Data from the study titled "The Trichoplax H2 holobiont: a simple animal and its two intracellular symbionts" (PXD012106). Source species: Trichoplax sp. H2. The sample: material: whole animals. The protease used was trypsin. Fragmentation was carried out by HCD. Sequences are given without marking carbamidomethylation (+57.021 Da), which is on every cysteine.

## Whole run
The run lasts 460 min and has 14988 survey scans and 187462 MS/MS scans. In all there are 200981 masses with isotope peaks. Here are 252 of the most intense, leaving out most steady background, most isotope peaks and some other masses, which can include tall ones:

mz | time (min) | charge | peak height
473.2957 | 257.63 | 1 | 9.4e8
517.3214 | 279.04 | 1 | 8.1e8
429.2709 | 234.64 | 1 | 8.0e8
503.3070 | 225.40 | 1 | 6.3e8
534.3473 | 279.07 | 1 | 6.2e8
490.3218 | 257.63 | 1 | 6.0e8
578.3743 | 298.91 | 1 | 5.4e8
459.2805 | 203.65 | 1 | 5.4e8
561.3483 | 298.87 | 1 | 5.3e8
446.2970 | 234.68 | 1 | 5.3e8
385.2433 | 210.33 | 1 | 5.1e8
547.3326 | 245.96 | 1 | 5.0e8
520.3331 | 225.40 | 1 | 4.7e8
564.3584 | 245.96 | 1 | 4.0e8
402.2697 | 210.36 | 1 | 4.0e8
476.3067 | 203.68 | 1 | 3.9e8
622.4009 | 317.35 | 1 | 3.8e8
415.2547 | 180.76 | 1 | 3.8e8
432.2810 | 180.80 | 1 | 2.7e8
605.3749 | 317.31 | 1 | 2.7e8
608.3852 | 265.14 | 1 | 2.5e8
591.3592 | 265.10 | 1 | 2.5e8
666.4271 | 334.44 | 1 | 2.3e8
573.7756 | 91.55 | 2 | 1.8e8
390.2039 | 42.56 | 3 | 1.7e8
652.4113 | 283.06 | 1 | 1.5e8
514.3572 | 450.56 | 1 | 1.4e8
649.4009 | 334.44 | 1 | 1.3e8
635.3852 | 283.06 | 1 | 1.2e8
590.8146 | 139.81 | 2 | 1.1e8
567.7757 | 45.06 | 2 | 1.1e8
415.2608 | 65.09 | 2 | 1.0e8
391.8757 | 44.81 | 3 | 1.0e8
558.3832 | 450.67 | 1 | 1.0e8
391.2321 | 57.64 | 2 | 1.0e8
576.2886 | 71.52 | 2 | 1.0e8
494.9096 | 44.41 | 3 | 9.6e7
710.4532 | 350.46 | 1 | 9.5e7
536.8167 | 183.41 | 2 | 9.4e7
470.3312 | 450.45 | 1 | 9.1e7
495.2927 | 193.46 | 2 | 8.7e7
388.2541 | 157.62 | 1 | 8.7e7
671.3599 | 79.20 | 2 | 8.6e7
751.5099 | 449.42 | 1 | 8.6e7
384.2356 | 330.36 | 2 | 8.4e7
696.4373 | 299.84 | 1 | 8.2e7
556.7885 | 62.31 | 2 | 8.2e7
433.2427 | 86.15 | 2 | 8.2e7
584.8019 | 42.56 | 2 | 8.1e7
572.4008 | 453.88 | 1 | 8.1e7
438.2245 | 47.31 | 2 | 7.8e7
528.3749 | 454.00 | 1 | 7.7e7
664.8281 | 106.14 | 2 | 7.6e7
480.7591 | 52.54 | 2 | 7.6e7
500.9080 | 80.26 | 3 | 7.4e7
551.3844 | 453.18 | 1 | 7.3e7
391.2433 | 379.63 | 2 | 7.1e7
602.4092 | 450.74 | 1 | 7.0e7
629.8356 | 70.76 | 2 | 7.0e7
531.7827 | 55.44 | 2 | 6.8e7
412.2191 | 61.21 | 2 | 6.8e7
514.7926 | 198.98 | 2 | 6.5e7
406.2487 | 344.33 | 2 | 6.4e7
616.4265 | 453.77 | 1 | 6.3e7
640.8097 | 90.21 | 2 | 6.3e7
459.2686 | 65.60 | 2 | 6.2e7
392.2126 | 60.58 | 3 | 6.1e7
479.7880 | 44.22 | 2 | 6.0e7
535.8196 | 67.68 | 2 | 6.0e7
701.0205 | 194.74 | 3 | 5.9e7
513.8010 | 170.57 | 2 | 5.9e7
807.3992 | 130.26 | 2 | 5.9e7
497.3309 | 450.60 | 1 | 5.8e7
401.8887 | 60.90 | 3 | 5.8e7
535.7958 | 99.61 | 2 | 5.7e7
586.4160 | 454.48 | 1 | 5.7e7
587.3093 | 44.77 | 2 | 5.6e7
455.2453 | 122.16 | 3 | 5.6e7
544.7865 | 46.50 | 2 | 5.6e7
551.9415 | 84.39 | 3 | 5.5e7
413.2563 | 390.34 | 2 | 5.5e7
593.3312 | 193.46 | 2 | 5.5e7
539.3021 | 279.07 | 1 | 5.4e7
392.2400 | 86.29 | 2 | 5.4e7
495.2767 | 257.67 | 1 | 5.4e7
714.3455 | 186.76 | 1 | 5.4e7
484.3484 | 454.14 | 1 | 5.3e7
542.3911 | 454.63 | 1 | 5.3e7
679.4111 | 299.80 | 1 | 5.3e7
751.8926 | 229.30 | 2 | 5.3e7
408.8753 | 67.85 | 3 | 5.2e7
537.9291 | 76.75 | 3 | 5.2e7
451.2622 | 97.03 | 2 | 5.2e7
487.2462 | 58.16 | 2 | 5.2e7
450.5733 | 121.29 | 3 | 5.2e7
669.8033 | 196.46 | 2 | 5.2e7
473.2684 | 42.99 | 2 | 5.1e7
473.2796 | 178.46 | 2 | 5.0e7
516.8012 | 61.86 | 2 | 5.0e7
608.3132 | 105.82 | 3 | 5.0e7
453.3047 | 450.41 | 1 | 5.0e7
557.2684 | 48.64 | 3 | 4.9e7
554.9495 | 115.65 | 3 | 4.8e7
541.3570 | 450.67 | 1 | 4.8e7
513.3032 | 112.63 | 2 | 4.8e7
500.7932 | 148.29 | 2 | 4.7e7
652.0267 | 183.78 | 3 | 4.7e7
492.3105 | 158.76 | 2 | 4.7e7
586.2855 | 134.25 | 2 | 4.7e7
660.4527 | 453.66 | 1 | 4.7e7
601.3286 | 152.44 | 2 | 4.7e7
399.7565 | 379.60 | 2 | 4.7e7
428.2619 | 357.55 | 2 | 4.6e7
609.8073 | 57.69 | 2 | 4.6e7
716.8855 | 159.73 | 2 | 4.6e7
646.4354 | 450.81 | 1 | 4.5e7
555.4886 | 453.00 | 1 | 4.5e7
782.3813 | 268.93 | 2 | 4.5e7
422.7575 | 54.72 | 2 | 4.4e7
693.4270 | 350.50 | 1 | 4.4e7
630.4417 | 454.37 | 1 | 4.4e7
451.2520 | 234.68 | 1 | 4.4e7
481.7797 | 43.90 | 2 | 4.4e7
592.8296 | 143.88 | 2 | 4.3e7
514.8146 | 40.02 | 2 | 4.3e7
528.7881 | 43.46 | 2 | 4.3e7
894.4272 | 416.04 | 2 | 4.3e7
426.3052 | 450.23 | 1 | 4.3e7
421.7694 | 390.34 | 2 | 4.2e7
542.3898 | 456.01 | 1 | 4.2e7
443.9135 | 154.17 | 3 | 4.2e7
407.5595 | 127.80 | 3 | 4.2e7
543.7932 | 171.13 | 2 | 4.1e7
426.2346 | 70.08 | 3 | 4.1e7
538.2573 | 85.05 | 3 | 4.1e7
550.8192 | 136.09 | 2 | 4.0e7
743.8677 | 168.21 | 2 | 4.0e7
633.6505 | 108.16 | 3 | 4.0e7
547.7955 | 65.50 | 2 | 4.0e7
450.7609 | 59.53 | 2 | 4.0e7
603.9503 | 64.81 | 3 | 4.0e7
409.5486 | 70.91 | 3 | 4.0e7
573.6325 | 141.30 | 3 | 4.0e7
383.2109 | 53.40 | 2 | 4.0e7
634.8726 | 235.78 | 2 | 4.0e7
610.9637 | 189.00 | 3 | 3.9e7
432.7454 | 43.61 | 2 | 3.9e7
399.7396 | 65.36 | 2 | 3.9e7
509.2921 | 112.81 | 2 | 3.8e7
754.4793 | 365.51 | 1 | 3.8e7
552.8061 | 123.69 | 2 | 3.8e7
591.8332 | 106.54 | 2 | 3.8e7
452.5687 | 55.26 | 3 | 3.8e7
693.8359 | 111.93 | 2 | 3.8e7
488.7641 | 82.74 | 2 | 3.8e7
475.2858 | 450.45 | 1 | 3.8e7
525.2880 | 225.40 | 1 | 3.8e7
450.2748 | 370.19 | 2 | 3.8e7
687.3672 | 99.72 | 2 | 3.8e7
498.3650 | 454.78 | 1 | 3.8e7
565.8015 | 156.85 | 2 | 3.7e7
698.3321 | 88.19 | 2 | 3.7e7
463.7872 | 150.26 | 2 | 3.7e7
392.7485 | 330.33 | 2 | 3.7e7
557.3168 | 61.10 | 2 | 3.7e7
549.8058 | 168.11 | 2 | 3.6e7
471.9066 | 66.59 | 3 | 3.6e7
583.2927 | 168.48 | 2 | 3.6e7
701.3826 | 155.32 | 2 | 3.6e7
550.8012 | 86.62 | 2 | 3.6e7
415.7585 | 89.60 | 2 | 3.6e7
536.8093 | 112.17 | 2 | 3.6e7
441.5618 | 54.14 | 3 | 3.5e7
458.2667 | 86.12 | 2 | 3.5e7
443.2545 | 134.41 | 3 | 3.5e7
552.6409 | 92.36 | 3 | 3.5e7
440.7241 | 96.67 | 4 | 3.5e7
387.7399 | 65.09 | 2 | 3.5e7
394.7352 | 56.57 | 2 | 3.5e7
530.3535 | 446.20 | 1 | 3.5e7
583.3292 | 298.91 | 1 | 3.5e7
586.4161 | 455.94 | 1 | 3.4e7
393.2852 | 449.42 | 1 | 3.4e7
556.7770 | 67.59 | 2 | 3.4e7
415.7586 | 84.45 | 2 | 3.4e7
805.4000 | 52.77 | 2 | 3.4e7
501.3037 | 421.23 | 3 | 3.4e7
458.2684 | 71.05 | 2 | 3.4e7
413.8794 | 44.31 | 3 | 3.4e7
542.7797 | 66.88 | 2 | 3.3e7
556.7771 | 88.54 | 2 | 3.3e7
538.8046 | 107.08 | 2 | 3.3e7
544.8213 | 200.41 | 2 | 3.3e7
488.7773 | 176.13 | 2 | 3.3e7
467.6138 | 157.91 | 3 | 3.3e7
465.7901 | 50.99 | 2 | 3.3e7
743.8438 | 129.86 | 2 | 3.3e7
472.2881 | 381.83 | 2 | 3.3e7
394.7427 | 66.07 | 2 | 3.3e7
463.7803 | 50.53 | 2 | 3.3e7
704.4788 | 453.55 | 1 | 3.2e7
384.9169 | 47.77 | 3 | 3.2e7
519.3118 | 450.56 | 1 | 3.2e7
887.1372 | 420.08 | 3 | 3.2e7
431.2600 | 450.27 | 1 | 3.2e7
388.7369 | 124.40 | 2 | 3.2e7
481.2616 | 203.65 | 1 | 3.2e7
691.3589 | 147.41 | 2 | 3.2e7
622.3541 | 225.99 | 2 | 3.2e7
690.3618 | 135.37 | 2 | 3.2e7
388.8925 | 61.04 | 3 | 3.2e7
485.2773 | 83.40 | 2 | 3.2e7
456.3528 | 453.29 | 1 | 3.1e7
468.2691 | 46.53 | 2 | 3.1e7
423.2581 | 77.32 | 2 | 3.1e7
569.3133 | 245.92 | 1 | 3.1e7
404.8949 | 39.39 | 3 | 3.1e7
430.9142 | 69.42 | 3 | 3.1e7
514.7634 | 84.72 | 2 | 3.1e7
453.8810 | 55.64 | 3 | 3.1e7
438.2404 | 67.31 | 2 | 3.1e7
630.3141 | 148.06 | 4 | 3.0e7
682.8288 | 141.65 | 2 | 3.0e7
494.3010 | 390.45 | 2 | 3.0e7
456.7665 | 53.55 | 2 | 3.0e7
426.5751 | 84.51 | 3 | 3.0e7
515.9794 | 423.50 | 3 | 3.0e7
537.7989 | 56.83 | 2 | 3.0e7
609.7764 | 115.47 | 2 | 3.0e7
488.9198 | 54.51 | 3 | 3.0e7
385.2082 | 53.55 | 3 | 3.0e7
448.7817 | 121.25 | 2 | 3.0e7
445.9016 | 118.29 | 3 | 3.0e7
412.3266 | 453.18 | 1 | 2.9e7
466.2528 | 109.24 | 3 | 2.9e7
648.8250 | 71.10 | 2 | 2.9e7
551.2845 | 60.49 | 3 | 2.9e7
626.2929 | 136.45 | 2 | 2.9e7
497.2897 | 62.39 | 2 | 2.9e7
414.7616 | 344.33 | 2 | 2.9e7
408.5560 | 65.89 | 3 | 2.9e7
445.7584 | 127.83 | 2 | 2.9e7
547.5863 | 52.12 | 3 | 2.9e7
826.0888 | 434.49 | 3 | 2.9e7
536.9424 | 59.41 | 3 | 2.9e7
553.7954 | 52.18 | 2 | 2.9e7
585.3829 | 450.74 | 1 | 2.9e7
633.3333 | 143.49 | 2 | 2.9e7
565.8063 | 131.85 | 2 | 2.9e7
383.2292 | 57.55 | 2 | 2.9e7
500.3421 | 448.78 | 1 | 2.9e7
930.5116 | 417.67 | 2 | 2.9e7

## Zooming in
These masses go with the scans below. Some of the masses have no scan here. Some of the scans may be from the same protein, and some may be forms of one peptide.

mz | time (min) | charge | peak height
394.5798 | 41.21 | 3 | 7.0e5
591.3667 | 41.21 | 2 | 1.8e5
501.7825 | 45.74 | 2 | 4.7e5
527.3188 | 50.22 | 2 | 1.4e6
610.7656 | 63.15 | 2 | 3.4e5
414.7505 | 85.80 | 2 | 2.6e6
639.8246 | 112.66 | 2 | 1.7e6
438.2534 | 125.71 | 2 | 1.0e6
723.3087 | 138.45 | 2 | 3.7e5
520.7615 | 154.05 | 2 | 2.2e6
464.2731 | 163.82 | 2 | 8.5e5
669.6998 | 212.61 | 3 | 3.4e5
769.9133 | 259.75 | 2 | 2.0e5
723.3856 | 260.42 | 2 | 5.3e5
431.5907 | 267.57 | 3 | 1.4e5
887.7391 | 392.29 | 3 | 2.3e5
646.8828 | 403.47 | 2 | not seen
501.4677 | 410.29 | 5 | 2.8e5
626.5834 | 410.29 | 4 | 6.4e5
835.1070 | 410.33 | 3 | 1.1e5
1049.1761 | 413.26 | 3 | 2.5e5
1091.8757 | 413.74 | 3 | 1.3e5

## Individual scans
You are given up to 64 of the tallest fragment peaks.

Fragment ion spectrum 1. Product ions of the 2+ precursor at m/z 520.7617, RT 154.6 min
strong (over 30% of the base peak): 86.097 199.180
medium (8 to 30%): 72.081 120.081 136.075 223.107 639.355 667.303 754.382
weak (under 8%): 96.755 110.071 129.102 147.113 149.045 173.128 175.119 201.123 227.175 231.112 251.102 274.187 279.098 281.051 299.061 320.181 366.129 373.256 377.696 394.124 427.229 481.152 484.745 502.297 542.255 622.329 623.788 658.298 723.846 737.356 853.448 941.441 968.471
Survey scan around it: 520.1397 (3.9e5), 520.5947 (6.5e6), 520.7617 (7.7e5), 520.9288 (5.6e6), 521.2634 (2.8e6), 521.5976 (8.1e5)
Putative peptide: VGFDSNFVR, 0.90
Source protein: NADPH--cytochrome P450 reductase (TRIADDRAFT_63169, B3RJK4, Trichoplax adhaerens)
Ion assignments: 72.081 is imm V; 120.081 is imm F; 129.102 is a2; 175.119 is y1; 274.187 is y2; 622.329 is y5; 737.356 is y6; 941.441 is y8
Further peaks fit a co-eluting peptide: ILSYDDVDHEVVR, charge 3, m/z 520.59; its peaks: 227.175 is b2; 373.256 is y3; 502.297 is y4; 639.355 is y5; 754.382 is y6; 853.448 is y7; 968.471 is y8

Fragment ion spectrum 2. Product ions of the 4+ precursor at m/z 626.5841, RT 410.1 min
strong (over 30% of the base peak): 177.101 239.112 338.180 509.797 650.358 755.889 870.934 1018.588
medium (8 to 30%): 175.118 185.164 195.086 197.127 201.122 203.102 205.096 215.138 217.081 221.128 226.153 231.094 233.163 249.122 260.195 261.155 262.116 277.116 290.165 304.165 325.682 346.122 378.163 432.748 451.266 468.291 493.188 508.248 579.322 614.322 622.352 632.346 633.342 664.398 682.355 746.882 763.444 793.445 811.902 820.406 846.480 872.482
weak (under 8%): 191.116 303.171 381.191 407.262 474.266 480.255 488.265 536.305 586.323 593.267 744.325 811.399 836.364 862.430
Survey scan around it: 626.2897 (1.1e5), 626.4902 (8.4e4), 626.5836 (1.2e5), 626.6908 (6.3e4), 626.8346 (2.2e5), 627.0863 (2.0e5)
Putative peptide: THVIQALTEFTEDPKEKEFLK, 0.99
Source protein: NADPH--cytochrome P450 reductase (TRIADDRAFT_63169, B3RJK4, Trichoplax adhaerens)
Ion assignments: 197.127 is int(LT-H2O); 203.102 is int(TE-CO); 215.138 is int(LT); 221.128 is int(FT-CO); 226.153 is int(PK); 231.094 is int(TE); 239.112 is b2; 249.122 is int(FT); 260.195 is y2; 277.116 is int(EF); 290.165 is b5²⁺; 325.682 is b6²⁺; 338.180 is b3; 346.122 is int(TED); 378.163 is int(TEF); 407.262 is y3; 432.748 is b8²⁺; 451.266 is b4; 488.265 is b9-H2O²⁺; 493.188 is int(FTED); 509.797 is y8²⁺; 536.305 is y4; 579.322 is b5; 632.346 is b6-H2O; 650.358 is b6; 664.398 is y5; 682.355 is y11²⁺; 746.882 is y12-H2O²⁺; 755.889 is y12²⁺; 763.444 is b7; 793.445 is y6; 811.399 is y13-H2O²⁺; 811.902 is y13-NH3²⁺; 820.406 is y13²⁺; 846.480 is b8-H2O; 870.934 is y14²⁺; 1018.588 is y8

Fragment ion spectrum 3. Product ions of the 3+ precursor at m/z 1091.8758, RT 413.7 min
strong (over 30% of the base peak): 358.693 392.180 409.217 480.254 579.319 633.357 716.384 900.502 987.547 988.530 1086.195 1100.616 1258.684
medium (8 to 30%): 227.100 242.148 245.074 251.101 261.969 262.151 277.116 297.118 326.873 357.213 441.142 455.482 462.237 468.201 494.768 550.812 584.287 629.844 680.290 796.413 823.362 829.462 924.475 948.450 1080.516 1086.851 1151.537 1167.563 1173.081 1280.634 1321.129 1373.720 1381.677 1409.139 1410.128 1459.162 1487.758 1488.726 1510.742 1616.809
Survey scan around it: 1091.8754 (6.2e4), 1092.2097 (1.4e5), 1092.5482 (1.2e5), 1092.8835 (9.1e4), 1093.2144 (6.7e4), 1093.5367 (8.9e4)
Putative peptide: KIDYLYQNELTEFENDGTLSALHVAFSR, 0.99
Source protein: NADPH--cytochrome P450 reductase (TRIADDRAFT_63169, B3RJK4, Trichoplax adhaerens)
Ion assignments: 262.151 is y2; 277.116 is int(EF); 357.213 is b3; 358.693 is y6²⁺; 392.180 is int(IDY); 409.217 is y3; 462.237 is y4-H2O; 480.254 is y4; 550.812 is y10²⁺; 579.319 is y5; 584.287 is b9²⁺; 629.844 is y12²⁺; 633.357 is b5; 716.384 is y6; 796.413 is b6; 829.462 is y7; 900.502 is y8; 924.475 is b7; 987.547 is y9; 1086.195 is precursor-NH3³⁺; 1100.616 is y10; 1167.563 is b9; 1258.684 is y12; 1280.634 is b10; 1321.129 is y23²⁺; 1373.720 is y13; 1381.677 is b11; 1487.758 is y14; 1510.742 is b12; 1616.809 is y15

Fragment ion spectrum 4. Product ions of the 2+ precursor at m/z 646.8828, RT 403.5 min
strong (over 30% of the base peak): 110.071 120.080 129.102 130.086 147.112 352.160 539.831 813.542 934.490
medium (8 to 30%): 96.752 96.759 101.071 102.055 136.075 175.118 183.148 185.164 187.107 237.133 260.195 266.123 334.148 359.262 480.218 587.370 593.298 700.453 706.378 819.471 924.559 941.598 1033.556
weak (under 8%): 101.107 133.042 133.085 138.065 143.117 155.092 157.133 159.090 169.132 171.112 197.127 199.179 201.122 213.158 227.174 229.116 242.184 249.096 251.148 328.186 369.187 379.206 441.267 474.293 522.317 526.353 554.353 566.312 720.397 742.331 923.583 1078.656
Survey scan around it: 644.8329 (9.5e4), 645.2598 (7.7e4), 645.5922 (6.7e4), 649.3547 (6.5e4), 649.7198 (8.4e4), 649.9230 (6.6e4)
Putative peptide: DVHQLLLDVIK, 0.99
Source protein: NADPH--cytochrome P450 reductase (TRIADDRAFT_63169, B3RJK4, Trichoplax adhaerens)
Ion assignments: 101.071 is imm Q; 101.107 is imm K; 110.071 is imm H; 129.102 is y1-H2O; 130.086 is y1-NH3; 147.112 is y1; 185.164 is int(VI-CO); 187.107 is a2; 199.179 is int(LL-CO); 201.122 is int(LD-CO); 213.158 is int(VI); 227.174 is int(LL); 229.116 is int(LD); 237.133 is int(VH); 242.184 is y2-H2O; 260.195 is y2; 266.123 is int(HQ); 328.186 is int(LDV); 334.148 is b3-H2O; 352.160 is b3; 359.262 is y3; 379.206 is int(HQL); 441.267 is int(LLDV); 474.293 is y4; 480.218 is b4; 539.831 is y9²⁺; 587.370 is y5; 593.298 is b5; 700.453 is y6; 706.378 is b6; 813.542 is y7; 819.471 is b7; 923.583 is y8-H2O; 924.559 is y8-NH3; 934.490 is b8; 941.598 is y8; 1033.556 is b9; 1078.656 is y9

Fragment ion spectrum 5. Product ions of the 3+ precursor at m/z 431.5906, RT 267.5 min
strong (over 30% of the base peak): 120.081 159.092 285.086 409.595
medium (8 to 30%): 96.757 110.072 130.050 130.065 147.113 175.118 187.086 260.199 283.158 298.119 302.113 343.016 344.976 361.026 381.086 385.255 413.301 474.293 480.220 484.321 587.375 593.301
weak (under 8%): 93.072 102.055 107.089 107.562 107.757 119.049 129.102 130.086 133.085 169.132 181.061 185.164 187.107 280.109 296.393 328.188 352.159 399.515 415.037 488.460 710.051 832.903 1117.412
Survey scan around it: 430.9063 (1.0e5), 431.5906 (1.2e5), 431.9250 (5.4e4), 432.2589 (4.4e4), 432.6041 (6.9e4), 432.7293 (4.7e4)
Same neutral mass as scan 4, in a different charge state, but 136 min earlier. Shared peaks include scan 4's b3, b4, b5, y1, y2, y4 and y5.
Putative peptide: DVHQLLLDVIK, 0.99
Source protein: NADPH--cytochrome P450 reductase (TRIADDRAFT_63169, B3RJK4, Trichoplax adhaerens)
Ion assignments: 110.072 is imm H; 129.102 is y1-H2O; 130.086 is y1-NH3; 147.113 is y1; 187.107 is a2; 260.199 is y2; 352.159 is b3; 474.293 is y4; 480.220 is b4; 587.375 is y5; 593.301 is b5

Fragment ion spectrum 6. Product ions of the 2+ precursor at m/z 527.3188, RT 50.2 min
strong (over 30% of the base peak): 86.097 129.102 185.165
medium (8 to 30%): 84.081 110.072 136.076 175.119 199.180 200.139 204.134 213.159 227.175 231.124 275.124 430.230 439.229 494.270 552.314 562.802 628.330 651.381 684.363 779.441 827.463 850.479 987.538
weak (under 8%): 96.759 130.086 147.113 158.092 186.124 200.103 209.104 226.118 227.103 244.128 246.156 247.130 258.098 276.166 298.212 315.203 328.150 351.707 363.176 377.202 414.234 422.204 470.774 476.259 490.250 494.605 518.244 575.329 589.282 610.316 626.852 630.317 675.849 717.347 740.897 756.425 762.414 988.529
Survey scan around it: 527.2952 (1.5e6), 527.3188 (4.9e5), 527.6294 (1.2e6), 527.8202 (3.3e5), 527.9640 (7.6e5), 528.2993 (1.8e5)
Putative peptide: LLAKPTPEGK, 0.99
Source protein: NADPH--cytochrome P450 reductase (TRIADDRAFT_63169, B3RJK4, Trichoplax adhaerens)
Ion assignments: 84.081 is imm K-NH3; 86.097 is imm L/I; 129.102 is y1-H2O; 130.086 is y1-NH3; 147.113 is y1; 186.124 is y2-H2O; 199.180 is a2; 204.134 is y2; 227.175 is b2; 298.212 is b3; 328.150 is int(TPE); 414.234 is y8²⁺; 430.230 is y4; 470.774 is y9²⁺; 610.316 is y6-H2O; 628.330 is y6; 756.425 is y7; 827.463 is y8
Further peaks fit a co-eluting peptide: VIDKHHAQVIYTR, charge 3, m/z 527.30; its peaks: 175.119 is y1; 213.159 is b2; 276.166 is y2; 439.229 is y3; 552.314 is y4; 651.381 is y5; 779.441 is y6; 850.479 is y7; 987.538 is y8

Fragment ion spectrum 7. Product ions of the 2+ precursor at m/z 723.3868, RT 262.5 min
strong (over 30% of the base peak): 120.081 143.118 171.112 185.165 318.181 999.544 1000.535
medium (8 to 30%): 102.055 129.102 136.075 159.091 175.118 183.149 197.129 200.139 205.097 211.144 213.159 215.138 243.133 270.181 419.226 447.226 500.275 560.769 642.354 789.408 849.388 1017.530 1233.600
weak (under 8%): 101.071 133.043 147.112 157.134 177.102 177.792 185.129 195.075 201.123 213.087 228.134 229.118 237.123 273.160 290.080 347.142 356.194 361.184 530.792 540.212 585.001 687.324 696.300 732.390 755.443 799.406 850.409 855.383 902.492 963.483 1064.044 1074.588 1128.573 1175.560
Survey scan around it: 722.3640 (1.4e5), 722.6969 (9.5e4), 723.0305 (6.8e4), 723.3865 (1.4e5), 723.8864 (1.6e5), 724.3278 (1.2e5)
Putative peptide: FGLEPLGEDTVLR, 0.99
Source protein: NADPH--cytochrome P450 reductase (TRIADDRAFT_63169, B3RJK4, Trichoplax adhaerens)
Ion assignments: 102.055 is imm E; 120.081 is imm F; 175.118 is y1; 177.102 is a2; 205.097 is b2; 318.181 is b3; 419.226 is a4; 447.226 is b4; 500.275 is y9²⁺; 732.390 is y6; 789.408 is y7; 902.492 is y8; 999.544 is y9

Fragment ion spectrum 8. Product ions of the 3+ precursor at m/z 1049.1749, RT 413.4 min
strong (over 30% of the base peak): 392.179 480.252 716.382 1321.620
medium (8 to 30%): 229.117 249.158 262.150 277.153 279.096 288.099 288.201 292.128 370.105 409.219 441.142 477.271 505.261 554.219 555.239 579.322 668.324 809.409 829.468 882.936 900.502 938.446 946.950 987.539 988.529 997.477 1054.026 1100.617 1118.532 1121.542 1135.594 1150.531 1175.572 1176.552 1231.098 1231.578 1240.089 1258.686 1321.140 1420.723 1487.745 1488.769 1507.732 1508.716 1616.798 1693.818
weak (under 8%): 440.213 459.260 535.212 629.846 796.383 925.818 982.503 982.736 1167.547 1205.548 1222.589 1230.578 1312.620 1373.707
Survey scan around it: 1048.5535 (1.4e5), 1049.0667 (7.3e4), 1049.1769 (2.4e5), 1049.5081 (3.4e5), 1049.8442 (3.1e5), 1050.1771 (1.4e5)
Against scan 3, the neutral mass is about 128.10 Da lighter. Shared peaks include scan 3's y9, y10, y12, y12²⁺, y13, y14, y15 and y23²⁺. Moved by the same mass: that scan's b3 to 229.117 (b2 here), b5 to 505.261 (b4 here), b6 to 668.324 (b5 here), b7 to 796.383 (b6 here).
Putative peptide: IDYLYQNELTEFENDGTLSALHVAFSR, 0.99
Source protein: NADPH--cytochrome P450 reductase (TRIADDRAFT_63169, B3RJK4, Trichoplax adhaerens)
Ion assignments: 229.117 is b2; 249.158 is int(YL-CO); 262.150 is y2; 277.153 is int(YL); 279.096 is int(DY); 292.128 is int(YQ); 392.179 is b3; 409.219 is y3; 440.213 is int(YLY); 477.271 is a4; 480.252 is y4; 505.261 is b4; 535.212 is int(YQNE); 555.239 is int(DYLY); 579.322 is y5; 629.846 is y12²⁺; 668.324 is b5; 716.382 is y6; 796.383 is b6; 829.468 is y7; 900.502 is y8; 938.446 is y17-NH3²⁺; 946.950 is y17²⁺; 987.539 is y9; 997.477 is y18²⁺; 1054.026 is y19²⁺; 1100.617 is y10; 1118.532 is y20²⁺; 1175.572 is y21²⁺; 1230.578 is y22-H2O²⁺; 1231.098 is y22-NH3²⁺; 1258.686 is y12; 1312.620 is y23-NH3²⁺; 1321.140 is y23²⁺; 1373.707 is y13; 1487.745 is y14; 1507.732 is y26-H2O²⁺; 1616.798 is y15

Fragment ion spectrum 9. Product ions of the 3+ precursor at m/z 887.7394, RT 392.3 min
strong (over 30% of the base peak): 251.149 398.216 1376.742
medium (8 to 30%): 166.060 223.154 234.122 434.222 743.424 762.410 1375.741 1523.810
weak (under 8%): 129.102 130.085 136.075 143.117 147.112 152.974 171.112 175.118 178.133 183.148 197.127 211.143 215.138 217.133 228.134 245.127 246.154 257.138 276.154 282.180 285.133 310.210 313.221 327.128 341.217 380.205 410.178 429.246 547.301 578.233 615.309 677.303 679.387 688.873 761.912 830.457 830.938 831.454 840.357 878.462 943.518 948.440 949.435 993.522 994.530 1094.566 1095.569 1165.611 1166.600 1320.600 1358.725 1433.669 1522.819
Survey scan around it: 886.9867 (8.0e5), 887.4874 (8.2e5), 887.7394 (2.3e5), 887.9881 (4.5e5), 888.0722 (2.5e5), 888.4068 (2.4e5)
Putative peptide: ENTEELWNVINDGGHIYVCGDAR, 0.60
Source protein: NADPH--cytochrome P450 reductase (TRIADDRAFT_63169, B3RJK4, Trichoplax adhaerens), if the peptide is right
Ion assignments: 136.075 is imm Y; 175.118 is y1; 246.154 is y2; 327.128 is b3-H2O; 578.233 is y5; 677.303 is y6; 840.357 is y7
Further peaks fit a co-eluting peptide: IHFPLATYSPVISAEK, charge 2, m/z 886.98; its peaks: 147.112 is y1; 251.149 is b2; 276.154 is y2; 398.216 is b3; 434.222 is y4; 547.301 is y5; 679.387 is b6; 743.424 is y7; 830.457 is y8; 993.522 is y9; 1094.566 is y10; 1375.741 is y13

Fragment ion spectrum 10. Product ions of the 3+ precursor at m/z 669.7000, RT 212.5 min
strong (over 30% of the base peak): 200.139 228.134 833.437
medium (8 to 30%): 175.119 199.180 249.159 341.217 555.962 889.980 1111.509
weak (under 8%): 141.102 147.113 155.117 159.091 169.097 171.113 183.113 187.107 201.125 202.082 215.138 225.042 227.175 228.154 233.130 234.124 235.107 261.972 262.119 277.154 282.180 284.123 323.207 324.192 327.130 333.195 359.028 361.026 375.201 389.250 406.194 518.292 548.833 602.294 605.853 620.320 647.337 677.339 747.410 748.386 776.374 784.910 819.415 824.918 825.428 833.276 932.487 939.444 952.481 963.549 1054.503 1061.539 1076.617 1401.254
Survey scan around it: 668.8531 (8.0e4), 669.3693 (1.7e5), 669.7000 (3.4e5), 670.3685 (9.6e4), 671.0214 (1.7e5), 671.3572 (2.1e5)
Putative peptide: NLIPNDENPPRVPIYVR isolated at M+1, 0.90
Source protein: NADPH--cytochrome P450 reductase (TRIADDRAFT_63169, B3RJK4, Trichoplax adhaerens)
Ion assignments: 175.119 is y1; 199.180 is int(LI-CO); 200.139 is a2; 227.175 is int(LI); 228.134 is b2; 249.159 is int(IY-CO); 277.154 is int(IY); 323.207 is b3-H2O; 324.192 is y5²⁺; 327.130 is int(PND); 341.217 is b3; 548.833 is y9²⁺; 555.962 is y14³⁺; 605.853 is y10²⁺; 784.910 is y13²⁺; 824.918 is y14-NH3²⁺; 833.437 is y14²⁺; 889.980 is y15²⁺

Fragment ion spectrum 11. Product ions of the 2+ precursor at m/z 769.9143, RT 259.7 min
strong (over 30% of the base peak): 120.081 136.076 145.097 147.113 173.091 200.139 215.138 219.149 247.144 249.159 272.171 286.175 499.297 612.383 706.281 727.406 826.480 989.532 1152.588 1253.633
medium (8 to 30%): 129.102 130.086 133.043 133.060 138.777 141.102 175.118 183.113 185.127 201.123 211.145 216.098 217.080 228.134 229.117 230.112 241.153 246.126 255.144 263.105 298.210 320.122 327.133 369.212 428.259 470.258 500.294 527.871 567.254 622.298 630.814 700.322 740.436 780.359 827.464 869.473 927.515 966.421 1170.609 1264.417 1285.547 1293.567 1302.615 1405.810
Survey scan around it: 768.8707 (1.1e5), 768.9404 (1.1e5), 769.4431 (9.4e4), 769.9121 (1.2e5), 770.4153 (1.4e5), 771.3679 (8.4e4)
Putative peptide: TALTYYVDIAGVPR, 0.99
Source protein: NADPH--cytochrome P450 reductase (TRIADDRAFT_63169, B3RJK4, Trichoplax adhaerens)
Ion assignments: 136.076 is imm Y; 145.097 is a2; 173.091 is b2; 175.118 is y1; 185.127 is int(AL); 201.123 is int(DI-CO); 215.138 is int(LT); 228.134 is int(AGV); 229.117 is int(DI); 255.144 is y2-NH3; 272.171 is y2; 286.175 is b3; 327.133 is int(YY); 369.212 is b4-H2O; 428.259 is y4; 499.297 is y5; 612.383 is y6; 727.406 is y7; 826.480 is y8; 989.532 is y9; 1152.588 is y10; 1253.633 is y11

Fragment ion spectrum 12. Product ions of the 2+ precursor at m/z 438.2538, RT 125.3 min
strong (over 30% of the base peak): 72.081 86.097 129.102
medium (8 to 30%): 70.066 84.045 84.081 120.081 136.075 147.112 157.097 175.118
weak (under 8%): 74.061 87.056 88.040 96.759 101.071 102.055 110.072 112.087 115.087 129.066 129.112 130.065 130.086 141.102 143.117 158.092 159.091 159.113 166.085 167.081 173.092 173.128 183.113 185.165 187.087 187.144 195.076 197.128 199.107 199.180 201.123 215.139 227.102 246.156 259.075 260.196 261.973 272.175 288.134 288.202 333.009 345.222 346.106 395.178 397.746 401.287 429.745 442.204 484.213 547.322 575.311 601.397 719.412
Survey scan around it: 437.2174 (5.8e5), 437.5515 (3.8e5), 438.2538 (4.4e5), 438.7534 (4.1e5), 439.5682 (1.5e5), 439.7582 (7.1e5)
Putative peptide: GVATTWLK, 0.90
Source protein: NADPH--cytochrome P450 reductase (TRIADDRAFT_63169, B3RJK4, Trichoplax adhaerens)
Ion assignments: 72.081 is imm V; 74.061 is imm T; 84.081 is imm K-NH3; 86.097 is imm L/I; 129.102 is a2; 130.086 is y1-NH3; 147.112 is y1; 157.097 is b2; 159.091 is imm W; 173.092 is int(AT); 260.196 is y2; 288.134 is int(TW); 547.322 is y4; 719.412 is y6

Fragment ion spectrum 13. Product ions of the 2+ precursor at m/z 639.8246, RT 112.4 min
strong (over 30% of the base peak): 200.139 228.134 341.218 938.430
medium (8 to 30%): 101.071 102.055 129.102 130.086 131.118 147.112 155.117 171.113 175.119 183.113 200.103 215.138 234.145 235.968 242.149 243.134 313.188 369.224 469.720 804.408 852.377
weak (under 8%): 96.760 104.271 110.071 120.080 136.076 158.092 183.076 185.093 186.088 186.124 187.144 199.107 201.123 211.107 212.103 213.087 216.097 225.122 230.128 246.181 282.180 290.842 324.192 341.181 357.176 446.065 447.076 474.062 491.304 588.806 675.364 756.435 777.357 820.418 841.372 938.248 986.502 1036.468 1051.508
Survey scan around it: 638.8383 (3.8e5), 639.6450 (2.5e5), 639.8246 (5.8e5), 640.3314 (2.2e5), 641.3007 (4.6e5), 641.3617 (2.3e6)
Putative peptide: NLIPNDENPPR, 0.99
Source protein: NADPH--cytochrome P450 reductase (TRIADDRAFT_63169, B3RJK4, Trichoplax adhaerens)
Ion assignments: 102.055 is imm E; 158.092 is y1-NH3; 175.119 is y1; 200.139 is a2; 211.107 is b2-NH3; 212.103 is int(PN); 228.134 is b2; 324.192 is b3-NH3; 341.218 is b3; 369.224 is y3; 469.720 is y8²⁺; 841.372 is y7; 938.430 is y8; 1051.508 is y9

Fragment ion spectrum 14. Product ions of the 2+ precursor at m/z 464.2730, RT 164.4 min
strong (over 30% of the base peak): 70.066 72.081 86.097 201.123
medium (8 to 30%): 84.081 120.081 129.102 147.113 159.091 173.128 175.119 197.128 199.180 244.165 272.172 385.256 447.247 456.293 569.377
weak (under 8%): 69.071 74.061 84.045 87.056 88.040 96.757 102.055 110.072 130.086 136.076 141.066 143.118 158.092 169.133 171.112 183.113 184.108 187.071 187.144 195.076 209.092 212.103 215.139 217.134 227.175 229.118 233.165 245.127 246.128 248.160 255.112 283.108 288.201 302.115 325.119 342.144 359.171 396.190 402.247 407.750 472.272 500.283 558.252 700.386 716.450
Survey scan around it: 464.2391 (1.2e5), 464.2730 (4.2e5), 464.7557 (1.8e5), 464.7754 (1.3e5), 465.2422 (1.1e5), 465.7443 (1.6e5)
Putative peptide: NPFLAPIR, 0.99
Source protein: NADPH--cytochrome P450 reductase (TRIADDRAFT_63169, B3RJK4, Trichoplax adhaerens)
Ion assignments: 70.066 is imm P; 86.097 is imm L/I; 87.056 is a1; 120.081 is imm F; 158.092 is y1-NH3; 175.119 is y1; 184.108 is a2; 195.076 is b2-NH3; 212.103 is b2; 217.134 is int(PF-CO); 245.127 is int(PF); 288.201 is y2; 342.144 is b3-NH3; 359.171 is b3; 385.256 is y3; 456.293 is y4; 569.377 is y5; 716.450 is y6

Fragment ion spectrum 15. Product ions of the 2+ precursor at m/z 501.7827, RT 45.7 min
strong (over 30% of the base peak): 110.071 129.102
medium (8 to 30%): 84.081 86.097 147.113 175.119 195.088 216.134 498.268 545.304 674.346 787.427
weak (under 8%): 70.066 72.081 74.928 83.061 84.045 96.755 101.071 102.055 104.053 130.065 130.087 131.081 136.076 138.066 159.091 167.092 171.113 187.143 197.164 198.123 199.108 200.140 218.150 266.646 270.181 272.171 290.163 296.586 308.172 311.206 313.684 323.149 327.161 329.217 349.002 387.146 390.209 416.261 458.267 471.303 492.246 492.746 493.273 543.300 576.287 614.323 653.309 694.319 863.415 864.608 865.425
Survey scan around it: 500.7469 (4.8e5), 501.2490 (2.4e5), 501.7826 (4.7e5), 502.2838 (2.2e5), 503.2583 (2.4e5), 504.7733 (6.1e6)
Putative peptide: KSLELGAER, 0.35
Ion assignments: 84.045 is imm E-H2O; 84.081 is imm K-NH3; 86.097 is imm L/I; 102.055 is imm E; 175.119 is y1; 198.123 is b2-H2O; 199.108 is b2-NH3; 216.134 is b2; 311.206 is b3-H2O; 329.217 is b3; 493.273 is precursor-NH3²⁺; 545.304 is y5; 674.346 is y6; 787.427 is y7

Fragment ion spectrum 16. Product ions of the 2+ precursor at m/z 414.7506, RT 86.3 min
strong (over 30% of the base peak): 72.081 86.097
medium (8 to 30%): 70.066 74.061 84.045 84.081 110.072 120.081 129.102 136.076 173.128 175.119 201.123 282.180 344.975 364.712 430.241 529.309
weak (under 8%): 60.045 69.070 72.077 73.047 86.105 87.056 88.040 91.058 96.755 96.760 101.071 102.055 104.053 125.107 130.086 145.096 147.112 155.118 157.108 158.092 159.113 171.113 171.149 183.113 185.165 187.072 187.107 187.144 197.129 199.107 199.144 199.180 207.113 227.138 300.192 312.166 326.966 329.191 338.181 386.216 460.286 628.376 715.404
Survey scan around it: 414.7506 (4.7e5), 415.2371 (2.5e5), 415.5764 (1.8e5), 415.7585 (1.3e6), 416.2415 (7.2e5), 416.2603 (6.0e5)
Putative peptide: LSVVTPGR, 0.99
Source protein: NADPH--cytochrome P450 reductase (TRIADDRAFT_63169, B3RJK4, Trichoplax adhaerens)
Ion assignments: 60.045 is imm S; 70.066 is imm P; 72.081 is imm V; 74.061 is imm T; 86.097 is imm L/I; 157.108 is y1-H2O; 158.092 is y1-NH3; 159.113 is int(SV-CO); 171.113 is int(TP-CO); 171.149 is int(VV-CO); 173.128 is a2; 175.119 is y1; 183.113 is b2-H2O; 187.107 is int(SV); 199.107 is int(TP); 199.144 is int(VV); 201.123 is b2; 207.113 is y4-NH3²⁺; 282.180 is b3-H2O; 300.192 is b3; 312.166 is y3-NH3; 329.191 is y3; 430.241 is y4; 529.309 is y5; 628.376 is y6; 715.404 is y7

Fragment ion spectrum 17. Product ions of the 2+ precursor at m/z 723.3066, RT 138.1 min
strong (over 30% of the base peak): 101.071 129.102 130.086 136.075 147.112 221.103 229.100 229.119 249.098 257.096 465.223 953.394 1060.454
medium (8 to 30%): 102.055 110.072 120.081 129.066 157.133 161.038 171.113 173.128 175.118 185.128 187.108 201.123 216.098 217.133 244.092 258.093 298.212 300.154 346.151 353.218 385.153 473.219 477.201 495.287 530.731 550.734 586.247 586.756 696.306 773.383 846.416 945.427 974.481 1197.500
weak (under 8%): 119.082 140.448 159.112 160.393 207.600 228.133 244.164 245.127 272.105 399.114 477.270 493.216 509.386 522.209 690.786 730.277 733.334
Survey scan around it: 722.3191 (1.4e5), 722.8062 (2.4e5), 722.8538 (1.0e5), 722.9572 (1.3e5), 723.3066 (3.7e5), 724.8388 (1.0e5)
Putative peptide: [Gln->pyro-Glu]-QHPFPCPCTYR, 0.50
Source protein: NADPH--cytochrome P450 reductase (TRIADDRAFT_63169, B3RJK4, Trichoplax adhaerens), if the peptide is right
Ion assignments: 101.071 is imm Q; 110.072 is imm H; 120.081 is imm F; 136.075 is imm Y; 175.118 is y1; 221.103 is a2; 249.098 is b2; 346.151 is b3; 465.223 is a4; 477.201 is y7²⁺; 493.216 is b4; 550.734 is y8²⁺; 696.306 is y5; 953.394 is y7; 1197.500 is y9

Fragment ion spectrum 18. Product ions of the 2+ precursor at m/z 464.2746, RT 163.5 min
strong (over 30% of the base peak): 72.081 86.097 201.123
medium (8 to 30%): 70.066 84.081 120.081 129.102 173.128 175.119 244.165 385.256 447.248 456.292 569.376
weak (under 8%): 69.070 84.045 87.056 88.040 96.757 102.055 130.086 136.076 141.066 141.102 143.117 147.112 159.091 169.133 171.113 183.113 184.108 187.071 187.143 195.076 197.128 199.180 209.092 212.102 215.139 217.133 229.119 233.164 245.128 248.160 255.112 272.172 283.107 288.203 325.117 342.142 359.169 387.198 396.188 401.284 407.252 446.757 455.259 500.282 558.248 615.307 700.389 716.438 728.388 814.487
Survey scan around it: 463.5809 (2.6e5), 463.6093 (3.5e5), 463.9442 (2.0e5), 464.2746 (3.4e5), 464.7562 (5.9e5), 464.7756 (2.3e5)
The same precursor as scan 14. The peaks in common include scan 14's b2, b3, y1, y2, y3, y4, y5 and y6.
Putative peptide: NPFLAPIR, 0.99
Source protein: NADPH--cytochrome P450 reductase (TRIADDRAFT_63169, B3RJK4, Trichoplax adhaerens)
Ion assignments: 70.066 is imm P; 86.097 is imm L/I; 87.056 is a1; 120.081 is imm F; 175.119 is y1; 184.108 is a2; 195.076 is b2-NH3; 212.102 is b2; 217.133 is int(PF-CO); 245.128 is int(PF); 288.203 is y2; 342.142 is b3-NH3; 359.169 is b3; 385.256 is y3; 407.252 is y7²⁺; 456.292 is y4; 569.376 is y5; 716.438 is y6

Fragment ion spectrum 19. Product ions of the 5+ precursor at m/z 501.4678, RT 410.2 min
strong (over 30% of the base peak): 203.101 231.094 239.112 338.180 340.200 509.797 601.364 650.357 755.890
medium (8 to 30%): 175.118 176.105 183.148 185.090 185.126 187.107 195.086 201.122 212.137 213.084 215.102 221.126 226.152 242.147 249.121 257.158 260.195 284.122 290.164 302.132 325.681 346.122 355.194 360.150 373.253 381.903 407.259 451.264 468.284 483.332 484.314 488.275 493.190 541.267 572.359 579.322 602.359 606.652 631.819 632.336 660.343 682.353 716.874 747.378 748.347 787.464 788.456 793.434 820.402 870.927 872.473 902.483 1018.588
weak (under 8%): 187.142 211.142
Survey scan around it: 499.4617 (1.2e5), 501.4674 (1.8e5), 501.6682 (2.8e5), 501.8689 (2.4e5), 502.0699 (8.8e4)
The same neutral mass as scan 2, at another charge and at about the same time. The peaks in common include scan 2's y3, y6, y8, y8²⁺, y11²⁺, y12²⁺, y13²⁺ and y14²⁺.
Putative peptide: THVIQALTEFTEDPKEKEFLK, 0.99
Source protein: NADPH--cytochrome P450 reductase (TRIADDRAFT_63169, B3RJK4, Trichoplax adhaerens)
Ion assignments: 185.090 is int(DP-CO); 185.126 is int(AL); 203.101 is int(TE-CO); 213.084 is int(DP); 221.126 is int(FT-CO); 226.152 is int(PK); 231.094 is int(TE); 239.112 is b2; 242.147 is int(IQ); 249.121 is int(FT); 260.195 is y2; 290.164 is b5²⁺; 325.681 is b6²⁺; 338.180 is b3; 340.200 is y8³⁺; 346.122 is int(TED); 355.194 is int(PKE); 407.259 is y3; 451.264 is b4; 493.190 is int(FTED); 509.797 is y8²⁺; 579.322 is b5; 650.357 is b6; 682.353 is y11²⁺; 747.378 is y12-NH3²⁺; 755.890 is y12²⁺; 793.434 is y6; 820.402 is y13²⁺; 870.927 is y14²⁺; 1018.588 is y8

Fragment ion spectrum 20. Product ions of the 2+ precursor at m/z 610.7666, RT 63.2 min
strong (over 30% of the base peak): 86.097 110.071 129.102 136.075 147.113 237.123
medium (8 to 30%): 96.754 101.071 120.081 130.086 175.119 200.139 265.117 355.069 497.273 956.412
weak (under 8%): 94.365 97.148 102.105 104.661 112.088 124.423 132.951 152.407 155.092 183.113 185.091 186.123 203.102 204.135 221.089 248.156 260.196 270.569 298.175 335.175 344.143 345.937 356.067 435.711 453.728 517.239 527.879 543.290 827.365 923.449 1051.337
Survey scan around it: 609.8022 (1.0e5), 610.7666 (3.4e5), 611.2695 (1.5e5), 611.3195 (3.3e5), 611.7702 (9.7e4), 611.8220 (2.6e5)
Putative peptide: TYENYNTMGK, 0.99
Source protein: NADPH--cytochrome P450 reductase (TRIADDRAFT_63169, B3RJK4, Trichoplax adhaerens)
Ion assignments: 129.102 is y1-H2O; 130.086 is y1-NH3; 136.075 is imm Y; 147.113 is y1; 186.123 is y2-H2O; 204.135 is y2; 237.123 is a2; 265.117 is b2; 335.175 is y3; 827.365 is y7; 956.412 is y8

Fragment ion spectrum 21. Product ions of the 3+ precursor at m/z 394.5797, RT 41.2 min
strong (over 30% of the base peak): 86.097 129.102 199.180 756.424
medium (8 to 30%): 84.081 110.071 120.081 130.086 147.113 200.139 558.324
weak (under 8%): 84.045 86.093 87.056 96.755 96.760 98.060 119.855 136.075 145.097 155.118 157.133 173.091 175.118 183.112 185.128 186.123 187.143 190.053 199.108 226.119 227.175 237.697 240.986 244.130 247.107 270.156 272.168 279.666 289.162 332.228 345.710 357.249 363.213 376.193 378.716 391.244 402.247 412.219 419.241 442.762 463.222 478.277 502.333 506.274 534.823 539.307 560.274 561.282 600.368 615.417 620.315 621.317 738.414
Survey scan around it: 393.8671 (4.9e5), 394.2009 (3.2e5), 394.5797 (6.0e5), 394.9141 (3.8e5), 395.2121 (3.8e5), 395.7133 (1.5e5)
Relative to scan 6, this peptide measures about 128.09 Da heavier. Shared peaks include that scan's b2 and y1. Moved by the same mass, divided by the ion's charge: that scan's y2 to 332.228 (y3 here), y4 to 558.324 (y5 here), y6 to 756.424 (y7 here), y8²⁺ to 478.277 (y9²⁺ here), y9²⁺ to 534.823 (y10²⁺ here).
Putative peptide: LLAKPTPEGKK, 0.99
Source protein: NADPH--cytochrome P450 reductase (TRIADDRAFT_63169, B3RJK4, Trichoplax adhaerens)
Ion assignments: 84.045 is imm E-H2O; 84.081 is imm K-NH3; 86.097 is imm L/I; 129.102 is y1-H2O; 130.086 is y1-NH3; 147.113 is y1; 157.133 is int(LA-CO); 185.128 is int(LA); 186.123 is int(GK); 199.108 is int(PT); 199.180 is a2; 200.139 is int(AK); 227.175 is b2; 279.666 is y5²⁺; 332.228 is y3; 378.716 is y7²⁺; 412.219 is int(PEGK); 442.762 is y8²⁺; 478.277 is y9²⁺; 534.823 is y10²⁺; 558.324 is y5; 738.414 is y7-H2O; 756.424 is y7

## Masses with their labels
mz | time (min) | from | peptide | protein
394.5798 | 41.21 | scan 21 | LLAKPTPEGKK | NADPH--cytochrome P450 reductase (B3RJK4)
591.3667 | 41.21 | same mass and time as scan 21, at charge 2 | LLAKPTPEGKK | NADPH--cytochrome P450 reductase (B3RJK4)
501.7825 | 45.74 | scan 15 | KSLELGAER (only a guess) | -
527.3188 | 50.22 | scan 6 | LLAKPTPEGK | NADPH--cytochrome P450 reductase (B3RJK4)
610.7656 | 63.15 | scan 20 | TYENYNTMGK | NADPH--cytochrome P450 reductase (B3RJK4)
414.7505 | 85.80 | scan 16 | LSVVTPGR | NADPH--cytochrome P450 reductase (B3RJK4)
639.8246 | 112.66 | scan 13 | NLIPNDENPPR | NADPH--cytochrome P450 reductase (B3RJK4)
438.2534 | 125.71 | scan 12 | GVATTWLK | NADPH--cytochrome P450 reductase (B3RJK4)
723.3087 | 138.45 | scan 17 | [Gln->pyro-Glu]-QHPFPCPCTYR (only a guess) | NADPH--cytochrome P450 reductase (B3RJK4), if the peptide is right
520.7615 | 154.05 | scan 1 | VGFDSNFVR | NADPH--cytochrome P450 reductase (B3RJK4)
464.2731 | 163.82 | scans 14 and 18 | NPFLAPIR | NADPH--cytochrome P450 reductase (B3RJK4)
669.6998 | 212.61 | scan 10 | NLIPNDENPPRVPIYVR isolated at M+1 | NADPH--cytochrome P450 reductase (B3RJK4)
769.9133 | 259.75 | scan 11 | TALTYYVDIAGVPR | NADPH--cytochrome P450 reductase (B3RJK4)
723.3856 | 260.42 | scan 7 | FGLEPLGEDTVLR | NADPH--cytochrome P450 reductase (B3RJK4)
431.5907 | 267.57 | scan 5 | DVHQLLLDVIK | NADPH--cytochrome P450 reductase (B3RJK4)
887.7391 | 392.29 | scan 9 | ENTEELWNVINDGGHIYVCGDAR (uncertain) | NADPH--cytochrome P450 reductase (B3RJK4), if the peptide is right
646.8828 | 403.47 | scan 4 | DVHQLLLDVIK | NADPH--cytochrome P450 reductase (B3RJK4)
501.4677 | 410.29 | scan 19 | THVIQALTEFTEDPKEKEFLK | NADPH--cytochrome P450 reductase (B3RJK4)
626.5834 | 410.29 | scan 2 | THVIQALTEFTEDPKEKEFLK | NADPH--cytochrome P450 reductase (B3RJK4)
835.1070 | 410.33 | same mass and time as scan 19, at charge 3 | THVIQALTEFTEDPKEKEFLK | NADPH--cytochrome P450 reductase (B3RJK4)
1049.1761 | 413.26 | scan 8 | IDYLYQNELTEFENDGTLSALHVAFSR | NADPH--cytochrome P450 reductase (B3RJK4)
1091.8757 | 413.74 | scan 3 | KIDYLYQNELTEFENDGTLSALHVAFSR | NADPH--cytochrome P450 reductase (B3RJK4)

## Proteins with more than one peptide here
- Scans 1, 2, 3, 4, 5, 6, 7, 8, 10, 11, 12, 13, 14, 16, 18, 19, 20 and 21: 15 peptides of NADPH--cytochrome P450 reductase (TRIADDRAFT_63169, B3RJK4, Trichoplax adhaerens). These scans cover residues 47-63, 169-178, 223-235, 272-279, 361-406, 480-504, 560-587 and 628-638 of its 667 residues. Scans 9 and 17 may belong here too.